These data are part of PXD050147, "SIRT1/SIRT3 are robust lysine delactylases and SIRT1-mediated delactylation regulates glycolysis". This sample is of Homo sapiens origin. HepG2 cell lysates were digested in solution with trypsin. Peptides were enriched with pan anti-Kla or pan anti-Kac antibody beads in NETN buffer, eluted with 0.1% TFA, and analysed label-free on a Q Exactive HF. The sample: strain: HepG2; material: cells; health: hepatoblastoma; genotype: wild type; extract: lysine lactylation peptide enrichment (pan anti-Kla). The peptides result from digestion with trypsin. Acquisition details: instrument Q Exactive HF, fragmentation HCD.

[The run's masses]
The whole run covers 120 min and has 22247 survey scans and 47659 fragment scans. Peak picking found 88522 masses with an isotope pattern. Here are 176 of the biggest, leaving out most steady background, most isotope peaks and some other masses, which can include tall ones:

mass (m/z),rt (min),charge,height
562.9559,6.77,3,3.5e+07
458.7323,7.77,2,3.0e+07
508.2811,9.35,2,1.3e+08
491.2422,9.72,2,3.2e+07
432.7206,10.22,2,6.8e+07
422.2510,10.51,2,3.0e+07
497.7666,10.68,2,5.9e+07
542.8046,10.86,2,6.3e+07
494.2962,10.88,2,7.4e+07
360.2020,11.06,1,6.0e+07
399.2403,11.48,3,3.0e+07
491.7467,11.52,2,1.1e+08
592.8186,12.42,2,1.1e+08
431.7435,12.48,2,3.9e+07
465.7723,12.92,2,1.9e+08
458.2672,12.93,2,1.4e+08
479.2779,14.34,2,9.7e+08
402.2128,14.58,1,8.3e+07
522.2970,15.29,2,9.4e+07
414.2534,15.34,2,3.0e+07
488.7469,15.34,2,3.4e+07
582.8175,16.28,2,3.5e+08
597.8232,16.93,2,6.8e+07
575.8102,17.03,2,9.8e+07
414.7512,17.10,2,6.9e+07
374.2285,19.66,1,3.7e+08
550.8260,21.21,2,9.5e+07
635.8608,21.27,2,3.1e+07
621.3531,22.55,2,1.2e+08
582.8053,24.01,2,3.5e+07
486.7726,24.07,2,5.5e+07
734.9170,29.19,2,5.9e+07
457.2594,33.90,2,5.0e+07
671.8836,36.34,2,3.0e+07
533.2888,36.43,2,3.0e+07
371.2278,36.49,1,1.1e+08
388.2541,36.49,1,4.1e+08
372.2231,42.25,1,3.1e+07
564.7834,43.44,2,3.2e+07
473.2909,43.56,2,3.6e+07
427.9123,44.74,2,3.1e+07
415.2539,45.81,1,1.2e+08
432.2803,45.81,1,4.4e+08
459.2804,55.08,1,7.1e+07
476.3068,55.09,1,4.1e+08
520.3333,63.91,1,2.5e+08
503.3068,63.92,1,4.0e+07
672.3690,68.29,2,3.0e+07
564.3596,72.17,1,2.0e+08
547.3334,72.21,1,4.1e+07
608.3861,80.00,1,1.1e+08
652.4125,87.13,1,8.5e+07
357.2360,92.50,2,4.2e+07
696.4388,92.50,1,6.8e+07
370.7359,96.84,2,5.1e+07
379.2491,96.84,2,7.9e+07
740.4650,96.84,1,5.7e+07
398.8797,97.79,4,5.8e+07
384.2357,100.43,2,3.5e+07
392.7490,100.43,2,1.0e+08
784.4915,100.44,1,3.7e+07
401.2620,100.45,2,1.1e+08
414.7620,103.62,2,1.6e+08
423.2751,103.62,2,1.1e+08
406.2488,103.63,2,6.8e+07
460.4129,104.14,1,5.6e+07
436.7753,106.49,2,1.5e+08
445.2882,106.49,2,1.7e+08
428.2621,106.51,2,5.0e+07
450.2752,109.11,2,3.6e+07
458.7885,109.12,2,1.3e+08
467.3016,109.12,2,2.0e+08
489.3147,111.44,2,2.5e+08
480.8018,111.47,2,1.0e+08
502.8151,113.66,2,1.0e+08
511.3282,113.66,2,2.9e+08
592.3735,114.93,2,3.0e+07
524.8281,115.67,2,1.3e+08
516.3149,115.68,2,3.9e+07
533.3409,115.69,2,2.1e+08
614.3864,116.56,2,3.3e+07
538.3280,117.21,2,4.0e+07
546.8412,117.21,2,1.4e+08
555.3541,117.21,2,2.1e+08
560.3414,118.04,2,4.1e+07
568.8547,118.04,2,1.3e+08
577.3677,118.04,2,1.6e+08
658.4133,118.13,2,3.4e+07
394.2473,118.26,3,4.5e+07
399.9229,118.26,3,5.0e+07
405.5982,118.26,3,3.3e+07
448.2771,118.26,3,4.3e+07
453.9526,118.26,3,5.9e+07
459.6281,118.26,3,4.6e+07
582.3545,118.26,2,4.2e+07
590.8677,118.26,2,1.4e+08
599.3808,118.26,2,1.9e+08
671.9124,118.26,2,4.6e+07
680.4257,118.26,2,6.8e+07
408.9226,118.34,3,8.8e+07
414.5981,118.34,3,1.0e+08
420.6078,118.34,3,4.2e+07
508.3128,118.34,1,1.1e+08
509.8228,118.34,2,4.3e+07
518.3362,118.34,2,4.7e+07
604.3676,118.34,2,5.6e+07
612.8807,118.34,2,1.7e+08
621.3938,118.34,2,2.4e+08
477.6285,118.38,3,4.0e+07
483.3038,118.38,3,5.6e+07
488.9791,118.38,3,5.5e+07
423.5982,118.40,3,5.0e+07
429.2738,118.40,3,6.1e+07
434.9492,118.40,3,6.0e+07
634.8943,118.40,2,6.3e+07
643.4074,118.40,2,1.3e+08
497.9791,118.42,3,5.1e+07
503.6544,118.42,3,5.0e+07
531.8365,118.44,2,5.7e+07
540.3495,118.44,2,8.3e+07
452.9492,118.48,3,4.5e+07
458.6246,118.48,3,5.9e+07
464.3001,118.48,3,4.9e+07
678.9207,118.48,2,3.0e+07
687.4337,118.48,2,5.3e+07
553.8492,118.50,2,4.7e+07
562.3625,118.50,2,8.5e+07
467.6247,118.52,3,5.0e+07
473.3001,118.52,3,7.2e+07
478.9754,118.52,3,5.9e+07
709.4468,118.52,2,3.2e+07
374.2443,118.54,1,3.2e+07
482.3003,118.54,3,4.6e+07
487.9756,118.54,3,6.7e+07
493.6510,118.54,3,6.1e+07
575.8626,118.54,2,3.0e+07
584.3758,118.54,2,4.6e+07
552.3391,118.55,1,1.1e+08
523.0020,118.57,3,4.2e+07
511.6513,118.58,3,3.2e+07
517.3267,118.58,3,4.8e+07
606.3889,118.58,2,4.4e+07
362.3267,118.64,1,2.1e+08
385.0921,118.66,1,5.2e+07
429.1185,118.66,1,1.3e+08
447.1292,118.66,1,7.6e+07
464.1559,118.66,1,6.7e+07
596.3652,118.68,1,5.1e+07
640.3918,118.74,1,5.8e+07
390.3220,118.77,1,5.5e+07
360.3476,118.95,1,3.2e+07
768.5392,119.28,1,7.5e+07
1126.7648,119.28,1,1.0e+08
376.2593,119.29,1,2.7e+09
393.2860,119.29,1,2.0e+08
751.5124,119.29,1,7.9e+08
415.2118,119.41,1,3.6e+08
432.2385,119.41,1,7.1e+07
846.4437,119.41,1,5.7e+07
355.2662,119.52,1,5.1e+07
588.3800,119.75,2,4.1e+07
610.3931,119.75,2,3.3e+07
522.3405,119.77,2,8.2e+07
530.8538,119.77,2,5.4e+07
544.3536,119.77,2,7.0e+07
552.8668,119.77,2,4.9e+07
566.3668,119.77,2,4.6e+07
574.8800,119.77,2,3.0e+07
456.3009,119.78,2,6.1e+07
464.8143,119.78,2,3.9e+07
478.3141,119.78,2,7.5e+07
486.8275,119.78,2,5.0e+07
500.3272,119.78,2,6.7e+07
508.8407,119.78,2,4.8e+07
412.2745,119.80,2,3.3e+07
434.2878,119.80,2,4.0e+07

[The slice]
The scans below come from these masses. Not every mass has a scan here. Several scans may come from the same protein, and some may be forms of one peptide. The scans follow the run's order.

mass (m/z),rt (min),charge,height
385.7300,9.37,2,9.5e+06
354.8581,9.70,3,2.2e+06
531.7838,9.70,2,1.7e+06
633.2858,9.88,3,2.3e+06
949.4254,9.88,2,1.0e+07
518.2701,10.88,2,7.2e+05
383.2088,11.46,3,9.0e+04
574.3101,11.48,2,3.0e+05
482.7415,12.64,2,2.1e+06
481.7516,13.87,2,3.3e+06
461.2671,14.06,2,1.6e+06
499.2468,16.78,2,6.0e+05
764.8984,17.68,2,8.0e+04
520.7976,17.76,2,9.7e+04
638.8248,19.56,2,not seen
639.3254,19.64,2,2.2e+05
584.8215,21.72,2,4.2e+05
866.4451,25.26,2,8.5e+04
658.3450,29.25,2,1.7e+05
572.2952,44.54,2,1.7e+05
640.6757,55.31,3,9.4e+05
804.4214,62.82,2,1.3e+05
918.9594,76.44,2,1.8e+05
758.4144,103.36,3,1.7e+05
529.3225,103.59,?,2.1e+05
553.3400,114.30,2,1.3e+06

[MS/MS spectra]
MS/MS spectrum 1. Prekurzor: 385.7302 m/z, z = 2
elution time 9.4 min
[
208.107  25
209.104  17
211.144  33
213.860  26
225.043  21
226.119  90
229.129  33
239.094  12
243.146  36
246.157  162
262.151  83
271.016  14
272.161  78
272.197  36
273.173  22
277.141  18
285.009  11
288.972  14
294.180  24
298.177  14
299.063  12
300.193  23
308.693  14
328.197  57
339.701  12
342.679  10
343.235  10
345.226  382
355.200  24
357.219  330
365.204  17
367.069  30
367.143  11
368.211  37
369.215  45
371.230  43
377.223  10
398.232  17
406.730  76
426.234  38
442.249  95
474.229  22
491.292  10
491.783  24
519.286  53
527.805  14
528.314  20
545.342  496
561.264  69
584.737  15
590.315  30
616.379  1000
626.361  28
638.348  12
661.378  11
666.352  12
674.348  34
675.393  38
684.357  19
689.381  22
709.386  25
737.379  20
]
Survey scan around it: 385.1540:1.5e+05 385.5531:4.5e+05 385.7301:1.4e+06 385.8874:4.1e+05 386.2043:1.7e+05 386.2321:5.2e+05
Peptide: GPAK[+72.0211]VAR (0.75)
From: High mobility group protein B3 (HMGB3, O15347), if the peptide is right
Ions assigned: 616.379 (y(5)); 545.342 (y(4)); 345.226 (y(3)); 357.219 (y(6)++); 246.157 (y(2)); 226.119 (b(3)); 272.161 (internal-AK[+72.0211]); 328.197 (y(3)-NH3); 369.215 (internal-PAK[+72.0211]); 371.230 (internal-AK[+72.0211]V); 426.234 (b(4)); 272.197 (internal-K[+72.0211]V-CO); 229.129 (y(2)-NH3); 208.107 (b(3)-H2O); 300.193 (internal-K[+72.0211]V); 273.173 (y(4)++); 528.314 (y(4)-NH3); 308.693 (y(5)++)

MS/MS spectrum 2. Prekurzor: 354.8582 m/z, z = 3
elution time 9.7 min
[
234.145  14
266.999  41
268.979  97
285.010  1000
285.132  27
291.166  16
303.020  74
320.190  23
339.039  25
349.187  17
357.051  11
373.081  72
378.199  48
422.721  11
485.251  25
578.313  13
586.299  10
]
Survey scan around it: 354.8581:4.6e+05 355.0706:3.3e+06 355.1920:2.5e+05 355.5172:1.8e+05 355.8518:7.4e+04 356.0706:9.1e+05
Peptide: K[+72.0211]FHTVSGSK (0.40)
From: Heterogeneous nuclear ribonucleoprotein A/B (HNRNPAB, Q99729), if the peptide is right
Ions assigned: 378.199 (y(4)); 485.251 (b(3)); 291.166 (y(3)); 234.145 (y(2)); 578.313 (y(6)); 422.721 (y(8)-H2O++); 586.299 (b(4))

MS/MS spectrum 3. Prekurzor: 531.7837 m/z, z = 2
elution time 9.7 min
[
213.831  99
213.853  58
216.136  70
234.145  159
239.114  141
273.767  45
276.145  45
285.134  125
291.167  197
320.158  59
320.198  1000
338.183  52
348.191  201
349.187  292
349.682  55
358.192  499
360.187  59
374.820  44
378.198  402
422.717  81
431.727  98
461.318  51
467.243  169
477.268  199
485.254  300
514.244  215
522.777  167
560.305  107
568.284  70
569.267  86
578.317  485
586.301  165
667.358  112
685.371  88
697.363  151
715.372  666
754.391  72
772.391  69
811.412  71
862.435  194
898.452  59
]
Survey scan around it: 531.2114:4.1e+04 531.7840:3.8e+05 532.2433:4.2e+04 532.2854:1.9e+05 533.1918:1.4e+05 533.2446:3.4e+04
Peptide: K[+72.0211]FHTVSGSK (0.90)
From: Heterogeneous nuclear ribonucleoprotein A/B (HNRNPAB, Q99729)
Ions assigned: 320.198 (a(2)); 715.372 (y(7)); 358.192 (y(7)++); 578.317 (y(6)); 378.198 (y(4)); 485.254 (b(3)); 349.187 (y(7)-H2O++); 348.191 (b(2)); 477.268 (y(5)); 291.167 (y(3)); 862.435 (y(8)); 467.243 (b(3)-H2O); 522.777 (p-H2O++); 586.301 (b(4)); 234.145 (y(2)); 697.363 (y(7)-H2O); 239.114 (internal-HT); 285.134 (b(4)-NH3++); 667.358 (b(5)-H2O); 560.305 (y(6)-H2O); 431.727 (y(8)++); 685.371 (b(5)); 569.267 (b(4)-NH3); 422.717 (y(8)-H2O++); 754.391 (b(6)-H2O); 811.412 (b(7)-H2O); 568.284 (b(4)-H2O); 216.136 (y(2)-H2O); 772.391 (b(6)); 898.452 (b(8)-H2O); 360.187 (y(4)-H2O); 349.682 (y(7)-NH3++); 338.183 (internal-HTV)

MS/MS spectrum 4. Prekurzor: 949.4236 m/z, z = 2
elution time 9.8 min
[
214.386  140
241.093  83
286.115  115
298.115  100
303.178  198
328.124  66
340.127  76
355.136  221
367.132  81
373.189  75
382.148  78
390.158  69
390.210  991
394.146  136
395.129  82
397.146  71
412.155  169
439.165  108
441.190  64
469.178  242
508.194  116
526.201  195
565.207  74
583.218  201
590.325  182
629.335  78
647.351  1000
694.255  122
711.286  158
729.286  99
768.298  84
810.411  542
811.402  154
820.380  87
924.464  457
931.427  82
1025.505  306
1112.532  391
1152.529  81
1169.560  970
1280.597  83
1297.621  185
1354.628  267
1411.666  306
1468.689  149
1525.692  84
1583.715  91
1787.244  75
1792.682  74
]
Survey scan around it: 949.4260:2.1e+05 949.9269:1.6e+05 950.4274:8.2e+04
Peptide: GSGGGGGGGGQGSTNYGK[+72.0211]SQR (0.90)
From: a variant or close relative of Heterogeneous nuclear ribonucleoprotein A/B (HNRNPAB, Q99729)
Ions assigned: 647.351 (y(5)); 390.210 (y(3)); 1169.560 (y(10)); 810.411 (y(6)); 924.464 (y(7)); 1112.532 (y(9)); 1025.505 (y(8)); 1411.666 (y(13)); 1354.628 (y(12)); 469.178 (b(8)-H2O); 355.136 (b(6)-H2O); 583.218 (b(10)-H2O); 303.178 (y(2)); 526.201 (b(9)-H2O); 1297.621 (y(11)); 590.325 (y(4)); 412.155 (b(7)-H2O); 711.286 (b(11)-H2O); 1468.689 (y(14)); 298.115 (b(5)-H2O); 729.286 (b(11)); 820.380 (y(17)++); 1525.692 (y(15)); 768.298 (b(12)-H2O); 241.093 (b(4)-H2O); 1280.597 (y(11)-NH3); 1152.529 (y(10)-NH3); 629.335 (y(5)-H2O); 373.189 (y(3)-NH3)

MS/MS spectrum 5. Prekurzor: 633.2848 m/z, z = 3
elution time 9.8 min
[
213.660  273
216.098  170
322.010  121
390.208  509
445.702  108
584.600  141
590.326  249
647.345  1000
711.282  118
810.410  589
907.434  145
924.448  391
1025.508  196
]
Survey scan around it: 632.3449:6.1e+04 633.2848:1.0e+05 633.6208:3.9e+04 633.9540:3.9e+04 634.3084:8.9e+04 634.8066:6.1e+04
Peptide: GSGGGGGGGGQGSTNYGK[+72.0211]SQR (0.40)
From: a variant or close relative of Heterogeneous nuclear ribonucleoprotein A/B (HNRNPAB, Q99729), if the peptide is right
Ions assigned: 647.345 (y(5)); 810.410 (y(6)); 390.208 (y(3)); 924.448 (y(7)); 590.326 (y(4)); 1025.508 (y(8)); 216.098 (internal-TN); 907.434 (y(7)-NH3); 711.282 (b(11)-H2O)

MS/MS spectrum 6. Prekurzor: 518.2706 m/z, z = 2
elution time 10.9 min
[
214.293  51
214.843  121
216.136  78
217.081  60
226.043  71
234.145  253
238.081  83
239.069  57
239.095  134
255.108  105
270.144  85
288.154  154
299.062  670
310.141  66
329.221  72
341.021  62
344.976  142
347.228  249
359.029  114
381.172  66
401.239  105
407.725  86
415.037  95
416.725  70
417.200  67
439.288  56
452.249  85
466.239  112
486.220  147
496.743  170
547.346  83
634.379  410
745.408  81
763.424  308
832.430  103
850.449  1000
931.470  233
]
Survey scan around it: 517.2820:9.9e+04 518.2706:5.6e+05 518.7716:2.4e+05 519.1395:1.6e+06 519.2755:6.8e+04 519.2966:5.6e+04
Peptide: NASESK[+72.0211]LSK (0.75)
From: U3 small nucleolar RNA-associated protein 18 homolog (UTP18, Q9Y5J1), if the peptide is right
Ions assigned: 850.449 (y(7)); 634.379 (y(5)); 763.424 (y(6)); 234.145 (y(2)); 347.228 (y(3)); 288.154 (internal-SK[+72.0211]); 255.108 (b(3)-H2O); 401.239 (internal-SK[+72.0211]L); 270.144 (internal-SK[+72.0211]-H2O); 452.249 (y(8)-H2O++); 547.346 (y(4)); 745.408 (y(6)-H2O); 216.136 (y(2)-H2O); 329.221 (y(3)-H2O); 416.725 (y(7)-H2O++); 417.200 (internal-ESK[+72.0211]); 217.081 (internal-SE)

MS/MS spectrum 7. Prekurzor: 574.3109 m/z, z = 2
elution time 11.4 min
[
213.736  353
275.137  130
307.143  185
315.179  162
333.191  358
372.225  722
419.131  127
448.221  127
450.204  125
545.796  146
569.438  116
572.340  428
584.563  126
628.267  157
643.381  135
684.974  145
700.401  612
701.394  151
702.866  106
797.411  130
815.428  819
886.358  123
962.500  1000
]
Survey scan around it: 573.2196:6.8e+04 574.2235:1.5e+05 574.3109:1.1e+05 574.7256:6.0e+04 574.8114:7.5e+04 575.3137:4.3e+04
Peptide: GKFDGAK[+72.0211]GPAK (0.90)
From: High mobility group protein B3 (HMGB3, O15347)
Ions assigned: 962.500 (y(9)); 815.428 (y(8)); 372.225 (y(4)); 700.401 (y(7)); 572.340 (y(5)); 333.191 (b(3)); 315.179 (b(3)-H2O); 545.796 (y(10)++); 643.381 (y(6)); 797.411 (y(8)-H2O); 448.221 (b(4))

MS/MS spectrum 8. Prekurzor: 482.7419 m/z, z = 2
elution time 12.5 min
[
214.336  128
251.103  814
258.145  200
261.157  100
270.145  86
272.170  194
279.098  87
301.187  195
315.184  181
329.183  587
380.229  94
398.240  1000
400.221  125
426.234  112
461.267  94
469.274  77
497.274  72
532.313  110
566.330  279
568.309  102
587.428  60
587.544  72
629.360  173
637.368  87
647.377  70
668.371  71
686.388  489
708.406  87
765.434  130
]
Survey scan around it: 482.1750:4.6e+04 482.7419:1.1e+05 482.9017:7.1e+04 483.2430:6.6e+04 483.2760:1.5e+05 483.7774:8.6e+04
Peptide: DYGPAK[+72.0211]GGK (0.75)
From: High mobility group protein B3 (HMGB3, O15347), if the peptide is right
Ions assigned: 251.103 (a(2)); 329.183 (internal-AK[+72.0211]G); 686.388 (y(7)); 258.145 (y(5)-NH3++); 315.184 (y(6)++); 629.360 (y(6)); 426.234 (internal-GPAK[+72.0211]); 532.313 (y(5)); 261.157 (y(3)); 461.267 (y(4)); 279.098 (b(2))

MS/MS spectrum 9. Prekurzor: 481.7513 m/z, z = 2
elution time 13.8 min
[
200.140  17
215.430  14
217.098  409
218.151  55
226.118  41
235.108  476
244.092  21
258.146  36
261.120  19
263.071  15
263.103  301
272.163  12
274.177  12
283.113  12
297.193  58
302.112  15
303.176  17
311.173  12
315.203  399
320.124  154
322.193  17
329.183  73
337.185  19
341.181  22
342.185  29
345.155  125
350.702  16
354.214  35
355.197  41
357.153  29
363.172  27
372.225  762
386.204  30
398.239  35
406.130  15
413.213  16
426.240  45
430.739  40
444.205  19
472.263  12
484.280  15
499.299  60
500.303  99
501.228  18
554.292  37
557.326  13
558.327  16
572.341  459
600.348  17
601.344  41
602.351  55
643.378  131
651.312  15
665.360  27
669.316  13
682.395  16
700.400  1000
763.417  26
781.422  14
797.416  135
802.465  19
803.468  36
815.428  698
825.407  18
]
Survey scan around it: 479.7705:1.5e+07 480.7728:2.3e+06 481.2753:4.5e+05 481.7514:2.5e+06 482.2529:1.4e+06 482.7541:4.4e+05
Against scan 7, the neutral mass is about 185.12 Da lighter. The peaks in common include that scan's y(4), y(5), y(6), y(7) and y(8). Shifted by that mass: scan 7's b(4) to 263.103 (b(2) here).
Peptide: FDGAK[+72.0211]GPAK (0.90)
From: High mobility group protein B3 (HMGB3, O15347)
Ions assigned: 700.400 (y(7)); 372.225 (y(4)); 815.428 (y(8)); 235.108 (a(2)); 572.341 (y(5)); 315.203 (y(3)); 263.103 (b(2)); 320.124 (b(3)); 797.416 (y(8)-H2O); 643.378 (y(6)); 329.183 (internal-GAK[+72.0211]); 297.193 (y(3)-H2O); 218.151 (y(2)); 355.197 (y(4)-NH3); 226.118 (internal-GPA); 258.146 (internal-K[+72.0211]G); 354.214 (y(4)-H2O); 386.204 (internal-GAK[+72.0211]G); 244.092 (internal-DGA); 322.193 (y(6)++); 200.140 (y(2)-H2O); 350.702 (y(7)++); 302.112 (b(3)-H2O); 272.163 (internal-AK[+72.0211])

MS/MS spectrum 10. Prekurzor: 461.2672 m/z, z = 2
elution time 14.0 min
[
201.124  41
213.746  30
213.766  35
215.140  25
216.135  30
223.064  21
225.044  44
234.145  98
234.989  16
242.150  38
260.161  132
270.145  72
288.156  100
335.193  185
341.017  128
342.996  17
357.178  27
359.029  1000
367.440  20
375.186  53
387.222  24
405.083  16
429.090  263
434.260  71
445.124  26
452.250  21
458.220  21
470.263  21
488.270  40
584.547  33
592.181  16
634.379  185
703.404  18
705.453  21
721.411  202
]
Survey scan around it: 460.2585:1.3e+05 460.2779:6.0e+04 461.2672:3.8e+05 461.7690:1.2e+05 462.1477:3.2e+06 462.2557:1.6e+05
Peptide: K[+72.0211]SSLVTSK (0.75)
From: Alpha-endosulfine (ENSA, O43768), if the peptide is right
Ions assigned: 721.411 (y(7)); 634.379 (y(6)); 335.193 (y(3)); 260.161 (a(2)); 288.156 (b(2)); 234.145 (y(2)); 270.145 (b(2)-H2O); 434.260 (y(4)); 375.186 (b(3)); 488.270 (b(4)); 216.135 (y(2)-H2O); 357.178 (b(3)-H2O); 387.222 (internal-SSLV); 470.263 (b(4)-H2O); 703.404 (y(7)-H2O)

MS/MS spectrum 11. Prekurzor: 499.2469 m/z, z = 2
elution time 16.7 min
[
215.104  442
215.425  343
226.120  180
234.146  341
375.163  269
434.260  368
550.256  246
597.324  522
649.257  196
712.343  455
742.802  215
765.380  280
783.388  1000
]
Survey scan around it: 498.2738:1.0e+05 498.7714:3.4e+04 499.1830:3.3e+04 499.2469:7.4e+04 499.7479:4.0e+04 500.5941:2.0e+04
Peptide: DVADYK[+72.0211]SK (0.90)
From: High mobility group protein B3 (HMGB3, O15347)
Ions assigned: 783.388 (y(6)); 597.324 (y(4)); 712.343 (y(5)); 215.104 (b(2)); 434.260 (y(3)); 234.146 (y(2)); 765.380 (y(6)-H2O)

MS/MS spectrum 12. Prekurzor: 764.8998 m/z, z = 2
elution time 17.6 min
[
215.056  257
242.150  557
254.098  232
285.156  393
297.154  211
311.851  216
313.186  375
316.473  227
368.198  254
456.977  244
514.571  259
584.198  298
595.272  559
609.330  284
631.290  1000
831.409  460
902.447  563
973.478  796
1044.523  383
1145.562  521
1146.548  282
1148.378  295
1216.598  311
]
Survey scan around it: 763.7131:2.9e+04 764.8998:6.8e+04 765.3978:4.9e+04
Peptide: AAVAATAAAK[+72.0211]GNGGGGGR (0.40)
From: Very-long-chain (3R)-3-hydroxyacyl-CoA dehydratase 2 (HACD2, Q6Y1H2), if the peptide is right
Ions assigned: 631.290 (y(8)); 973.478 (y(11)); 902.447 (y(10)); 242.150 (b(3)); 1145.562 (y(13)); 831.409 (y(9)); 1044.523 (y(12)); 313.186 (b(4)); 1216.598 (y(14)); 609.330 (b(8)-H2O)

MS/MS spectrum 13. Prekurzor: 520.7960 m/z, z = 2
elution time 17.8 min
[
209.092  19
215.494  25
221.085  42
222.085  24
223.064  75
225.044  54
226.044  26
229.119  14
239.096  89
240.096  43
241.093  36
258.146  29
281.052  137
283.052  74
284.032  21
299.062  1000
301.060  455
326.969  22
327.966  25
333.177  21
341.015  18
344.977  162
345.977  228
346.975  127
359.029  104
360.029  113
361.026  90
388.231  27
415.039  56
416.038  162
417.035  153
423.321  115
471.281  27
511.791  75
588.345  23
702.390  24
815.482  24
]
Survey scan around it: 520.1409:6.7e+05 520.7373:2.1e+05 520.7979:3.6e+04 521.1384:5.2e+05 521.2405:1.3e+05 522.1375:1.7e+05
Peptide: QPINK[+72.0211]GGVR (0.40)
From: Nucleolar and spindle-associated protein 1 (NUSAP1, Q9BXS6), if the peptide is right
Ions assigned: 511.791 (p-H2O++); 388.231 (y(4)); 702.390 (y(6)); 815.482 (y(7)); 588.345 (y(5)); 209.092 (b(2)-NH3)

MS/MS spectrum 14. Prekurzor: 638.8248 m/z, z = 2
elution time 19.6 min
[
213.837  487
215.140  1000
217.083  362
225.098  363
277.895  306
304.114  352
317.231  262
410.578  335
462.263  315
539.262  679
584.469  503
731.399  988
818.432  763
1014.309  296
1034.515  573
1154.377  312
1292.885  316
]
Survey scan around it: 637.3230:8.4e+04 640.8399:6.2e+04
Peptide: ELTDSPATSK[+72.0211]R (0.40)
From: Zinc finger homeobox protein 3 (ZFHX3, Q15911), if the peptide is right
Ions assigned: 215.140 (a(2)); 731.399 (y(6)); 818.432 (y(7)); 1034.515 (y(9)); 217.083 (internal-TD); 304.114 (internal-TDS); 462.263 (y(3))

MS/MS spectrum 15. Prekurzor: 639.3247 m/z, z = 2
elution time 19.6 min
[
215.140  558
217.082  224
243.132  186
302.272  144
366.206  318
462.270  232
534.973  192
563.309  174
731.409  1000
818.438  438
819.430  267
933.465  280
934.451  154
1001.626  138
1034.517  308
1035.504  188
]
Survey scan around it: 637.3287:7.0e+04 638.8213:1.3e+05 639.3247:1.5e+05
Peptide: ELTDSPATSK[+72.0211]R selected as M+1 (0.90)
From: Zinc finger homeobox protein 3 (ZFHX3, Q15911)
Ions assigned: 731.409 (y(6)); 215.140 (a(2)); 818.438 (y(7)); 366.206 (y(6)++); 1034.517 (y(9)); 933.465 (y(8)); 462.270 (y(3)); 217.082 (internal-TD); 243.132 (b(2)); 563.309 (y(4))

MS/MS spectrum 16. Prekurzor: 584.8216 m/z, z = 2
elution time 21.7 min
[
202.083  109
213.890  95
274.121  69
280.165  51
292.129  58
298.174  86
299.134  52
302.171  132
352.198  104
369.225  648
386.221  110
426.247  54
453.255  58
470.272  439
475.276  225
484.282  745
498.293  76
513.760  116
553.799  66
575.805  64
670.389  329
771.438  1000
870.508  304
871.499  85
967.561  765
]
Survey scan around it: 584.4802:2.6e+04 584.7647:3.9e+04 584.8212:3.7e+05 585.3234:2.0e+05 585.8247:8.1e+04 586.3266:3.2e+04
Peptide: NSPVTK[+72.0211]TPPR (0.90)
From: Eukaryotic translation initiation factor 4E-binding protein 1 (EIF4EBP1, Q13541)
Ions assigned: 771.438 (y(6)); 967.561 (y(8)); 484.282 (y(8)++); 369.225 (y(3)); 470.272 (y(4)); 670.389 (y(5)); 870.508 (y(7)); 475.276 (y(8)-H2O++); 302.171 (internal-TK[+72.0211]); 386.221 (y(6)++); 202.083 (b(2)); 352.198 (y(3)-NH3); 298.174 (internal-PVT); 498.293 (internal-PVTK[+72.0211]); 299.134 (b(3)); 280.165 (internal-PVT-H2O)

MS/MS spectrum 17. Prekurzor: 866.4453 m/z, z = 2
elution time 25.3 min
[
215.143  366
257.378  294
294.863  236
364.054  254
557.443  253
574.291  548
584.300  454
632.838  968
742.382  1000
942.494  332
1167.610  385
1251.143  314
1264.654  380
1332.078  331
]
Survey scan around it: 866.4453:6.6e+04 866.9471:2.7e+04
Peptide: AGAGPGGPPQK[+72.0211]PAPSSQR (0.40)
From: U3 small nucleolar RNA-associated protein 18 homolog (UTP18, Q9Y5J1), if the peptide is right
Ions assigned: 742.382 (y(7)); 632.838 (y(11)++); 574.291 (y(5)); 584.300 (y(10)++); 1167.610 (y(10)); 1264.654 (y(11)); 942.494 (y(8))

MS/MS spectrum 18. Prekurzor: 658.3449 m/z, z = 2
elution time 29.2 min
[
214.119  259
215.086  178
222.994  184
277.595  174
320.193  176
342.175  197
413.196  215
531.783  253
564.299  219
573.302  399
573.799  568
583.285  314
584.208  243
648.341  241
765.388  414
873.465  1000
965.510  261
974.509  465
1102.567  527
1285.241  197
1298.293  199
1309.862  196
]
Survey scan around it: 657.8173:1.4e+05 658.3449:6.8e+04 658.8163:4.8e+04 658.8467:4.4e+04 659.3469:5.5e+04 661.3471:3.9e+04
Peptide: NVQTPQC[+57.0215]K[+72.0211]LR (0.40)
From: Transcription regulator protein BACH1 (BACH1, O14867), if the peptide is right
Ions assigned: 873.465 (y(6)); 1102.567 (y(8)); 974.509 (y(7)); 214.119 (b(2)); 648.341 (y(4)); 342.175 (b(3))

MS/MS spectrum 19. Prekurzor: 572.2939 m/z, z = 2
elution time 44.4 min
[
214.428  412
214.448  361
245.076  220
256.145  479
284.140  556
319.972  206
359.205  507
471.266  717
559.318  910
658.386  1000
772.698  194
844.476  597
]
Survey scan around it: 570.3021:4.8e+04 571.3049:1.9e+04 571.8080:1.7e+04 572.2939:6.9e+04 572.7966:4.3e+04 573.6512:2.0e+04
Peptide: DSPWVK[+72.0211]PSR (0.90)
From: Histone-lysine N-methyltransferase EHMT2 (EHMT2, Q96KQ7)
Ions assigned: 658.386 (y(5)); 559.318 (y(4)); 471.266 (y(7)++); 844.476 (y(6)); 284.140 (internal-PW); 359.205 (y(3)); 256.145 (internal-PW-CO)

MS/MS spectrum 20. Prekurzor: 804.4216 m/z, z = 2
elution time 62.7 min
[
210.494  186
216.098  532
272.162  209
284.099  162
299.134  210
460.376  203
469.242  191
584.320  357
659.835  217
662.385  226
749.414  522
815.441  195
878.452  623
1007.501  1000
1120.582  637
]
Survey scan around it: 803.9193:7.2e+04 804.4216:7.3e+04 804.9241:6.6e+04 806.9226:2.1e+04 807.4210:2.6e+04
Peptide: GITNTLEESSSLK[+72.0211]R selected as M+1 (0.40)
From: DNA excision repair protein ERCC-5 (ERCC5, P28715), if the peptide is right
Ions assigned: 1007.501 (y(8)); 1120.582 (y(9)); 878.452 (y(7)); 216.098 (internal-TN); 749.414 (y(6)); 662.385 (y(5)); 659.835 (y(11)-NH3++); 272.162 (b(3)); 469.242 (b(5)-H2O)

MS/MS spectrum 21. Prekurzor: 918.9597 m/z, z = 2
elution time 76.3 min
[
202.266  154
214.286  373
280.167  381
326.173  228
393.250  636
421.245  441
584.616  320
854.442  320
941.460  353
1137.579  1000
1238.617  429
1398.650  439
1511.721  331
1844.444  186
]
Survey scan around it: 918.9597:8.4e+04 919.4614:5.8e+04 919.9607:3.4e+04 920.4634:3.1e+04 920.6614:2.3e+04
Peptide: EPVIC[+57.0215]TPVSSGFEK[+72.0211]SK (0.30)
From: Gem-associated protein 5 (GEMIN5, Q8TEQ6), if the peptide is right
Ions assigned: 1137.579 (y(10)); 421.245 (b(4)-H2O); 1398.650 (y(12)); 1238.617 (y(11)); 941.460 (y(8)); 1511.721 (y(13)); 854.442 (y(7)); 326.173 (b(3))

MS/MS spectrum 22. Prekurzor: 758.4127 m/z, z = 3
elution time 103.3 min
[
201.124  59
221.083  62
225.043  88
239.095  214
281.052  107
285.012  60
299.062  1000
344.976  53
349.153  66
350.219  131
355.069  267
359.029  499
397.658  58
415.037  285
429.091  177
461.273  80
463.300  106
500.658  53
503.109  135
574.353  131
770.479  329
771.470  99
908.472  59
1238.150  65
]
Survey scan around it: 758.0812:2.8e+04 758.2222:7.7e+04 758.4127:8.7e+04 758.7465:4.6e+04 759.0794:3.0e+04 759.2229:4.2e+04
Peptide: LVHLPSC[+57.0215]TVFSNFPVIK[+72.0211]NK selected as M+1 (0.35)
From: U3 small nucleolar RNA-associated protein 18 homolog (UTP18, Q9Y5J1), if the peptide is right
Ions assigned: 770.479 (y(6)); 574.353 (y(4)); 350.219 (b(3)); 463.300 (b(4)); 461.273 (y(3)); 908.472 (b(8))

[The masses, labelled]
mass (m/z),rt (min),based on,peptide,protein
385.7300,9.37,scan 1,GPAK[+72.0211]VAR (uncertain),"HMGB3, if the peptide is right"
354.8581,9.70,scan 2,K[+72.0211]FHTVSGSK (only a guess),"HNRNPAB, if the peptide is right"
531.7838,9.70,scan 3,K[+72.0211]FHTVSGSK,HNRNPAB
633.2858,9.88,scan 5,GSGGGGGGGGQGSTNYGK[+72.0211]SQR (only a guess),"a variant or close relative of HNRNPAB, if the peptide is right"
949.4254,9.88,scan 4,GSGGGGGGGGQGSTNYGK[+72.0211]SQR,a variant or close relative of HNRNPAB
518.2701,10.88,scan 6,NASESK[+72.0211]LSK (uncertain),"UTP18, if the peptide is right"
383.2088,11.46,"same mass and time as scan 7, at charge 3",GKFDGAK[+72.0211]GPAK,HMGB3
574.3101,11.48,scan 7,GKFDGAK[+72.0211]GPAK,HMGB3
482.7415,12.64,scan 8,DYGPAK[+72.0211]GGK (uncertain),"HMGB3, if the peptide is right"
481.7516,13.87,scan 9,FDGAK[+72.0211]GPAK,HMGB3
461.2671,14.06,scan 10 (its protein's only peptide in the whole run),K[+72.0211]SSLVTSK (uncertain),"ENSA, if the peptide is right (rests on one peptide)"
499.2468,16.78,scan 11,DVADYK[+72.0211]SK,HMGB3
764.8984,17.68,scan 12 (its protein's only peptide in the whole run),AAVAATAAAK[+72.0211]GNGGGGGR (only a guess),"HACD2, if the peptide is right (rests on one peptide)"
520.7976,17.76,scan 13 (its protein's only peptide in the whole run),QPINK[+72.0211]GGVR (only a guess),"NUSAP1, if the peptide is right (rests on one peptide)"
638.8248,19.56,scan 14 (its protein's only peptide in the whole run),ELTDSPATSK[+72.0211]R (only a guess),"ZFHX3, if the peptide is right (rests on one peptide)"
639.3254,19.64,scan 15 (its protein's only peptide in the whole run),ELTDSPATSK[+72.0211]R selected as M+1,ZFHX3 (rests on one peptide)
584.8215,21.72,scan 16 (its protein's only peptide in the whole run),NSPVTK[+72.0211]TPPR,EIF4EBP1 (rests on one peptide)
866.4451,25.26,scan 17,AGAGPGGPPQK[+72.0211]PAPSSQR (only a guess),"UTP18, if the peptide is right"
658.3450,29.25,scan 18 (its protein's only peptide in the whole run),NVQTPQC[+57.0215]K[+72.0211]LR (only a guess),"BACH1, if the peptide is right (rests on one peptide)"
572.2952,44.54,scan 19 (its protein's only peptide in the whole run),DSPWVK[+72.0211]PSR,EHMT2 (rests on one peptide)
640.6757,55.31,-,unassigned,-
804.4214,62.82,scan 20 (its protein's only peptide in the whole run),GITNTLEESSSLK[+72.0211]R selected as M+1 (only a guess),"ERCC5, if the peptide is right (rests on one peptide)"
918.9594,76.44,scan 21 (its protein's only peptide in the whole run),EPVIC[+57.0215]TPVSSGFEK[+72.0211]SK (only a guess),"GEMIN5, if the peptide is right (rests on one peptide)"
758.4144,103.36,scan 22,LVHLPSC[+57.0215]TVFSNFPVIK[+72.0211]NK selected as M+1 (only a guess),"UTP18, if the peptide is right"
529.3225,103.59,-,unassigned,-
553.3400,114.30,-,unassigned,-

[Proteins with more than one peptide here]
- Scans 3 and 4: 2 peptides of Heterogeneous nuclear ribonucleoprotein A/B (HNRNPAB, Q99729) or of its close relatives. Scans 2 and 5 may belong here too.
- Scans 7, 9 and 11: 3 peptides of High mobility group protein B3 (HMGB3, O15347). These scans cover residues 156-174 of its 200 residues. Scans 1 and 8 may belong here too.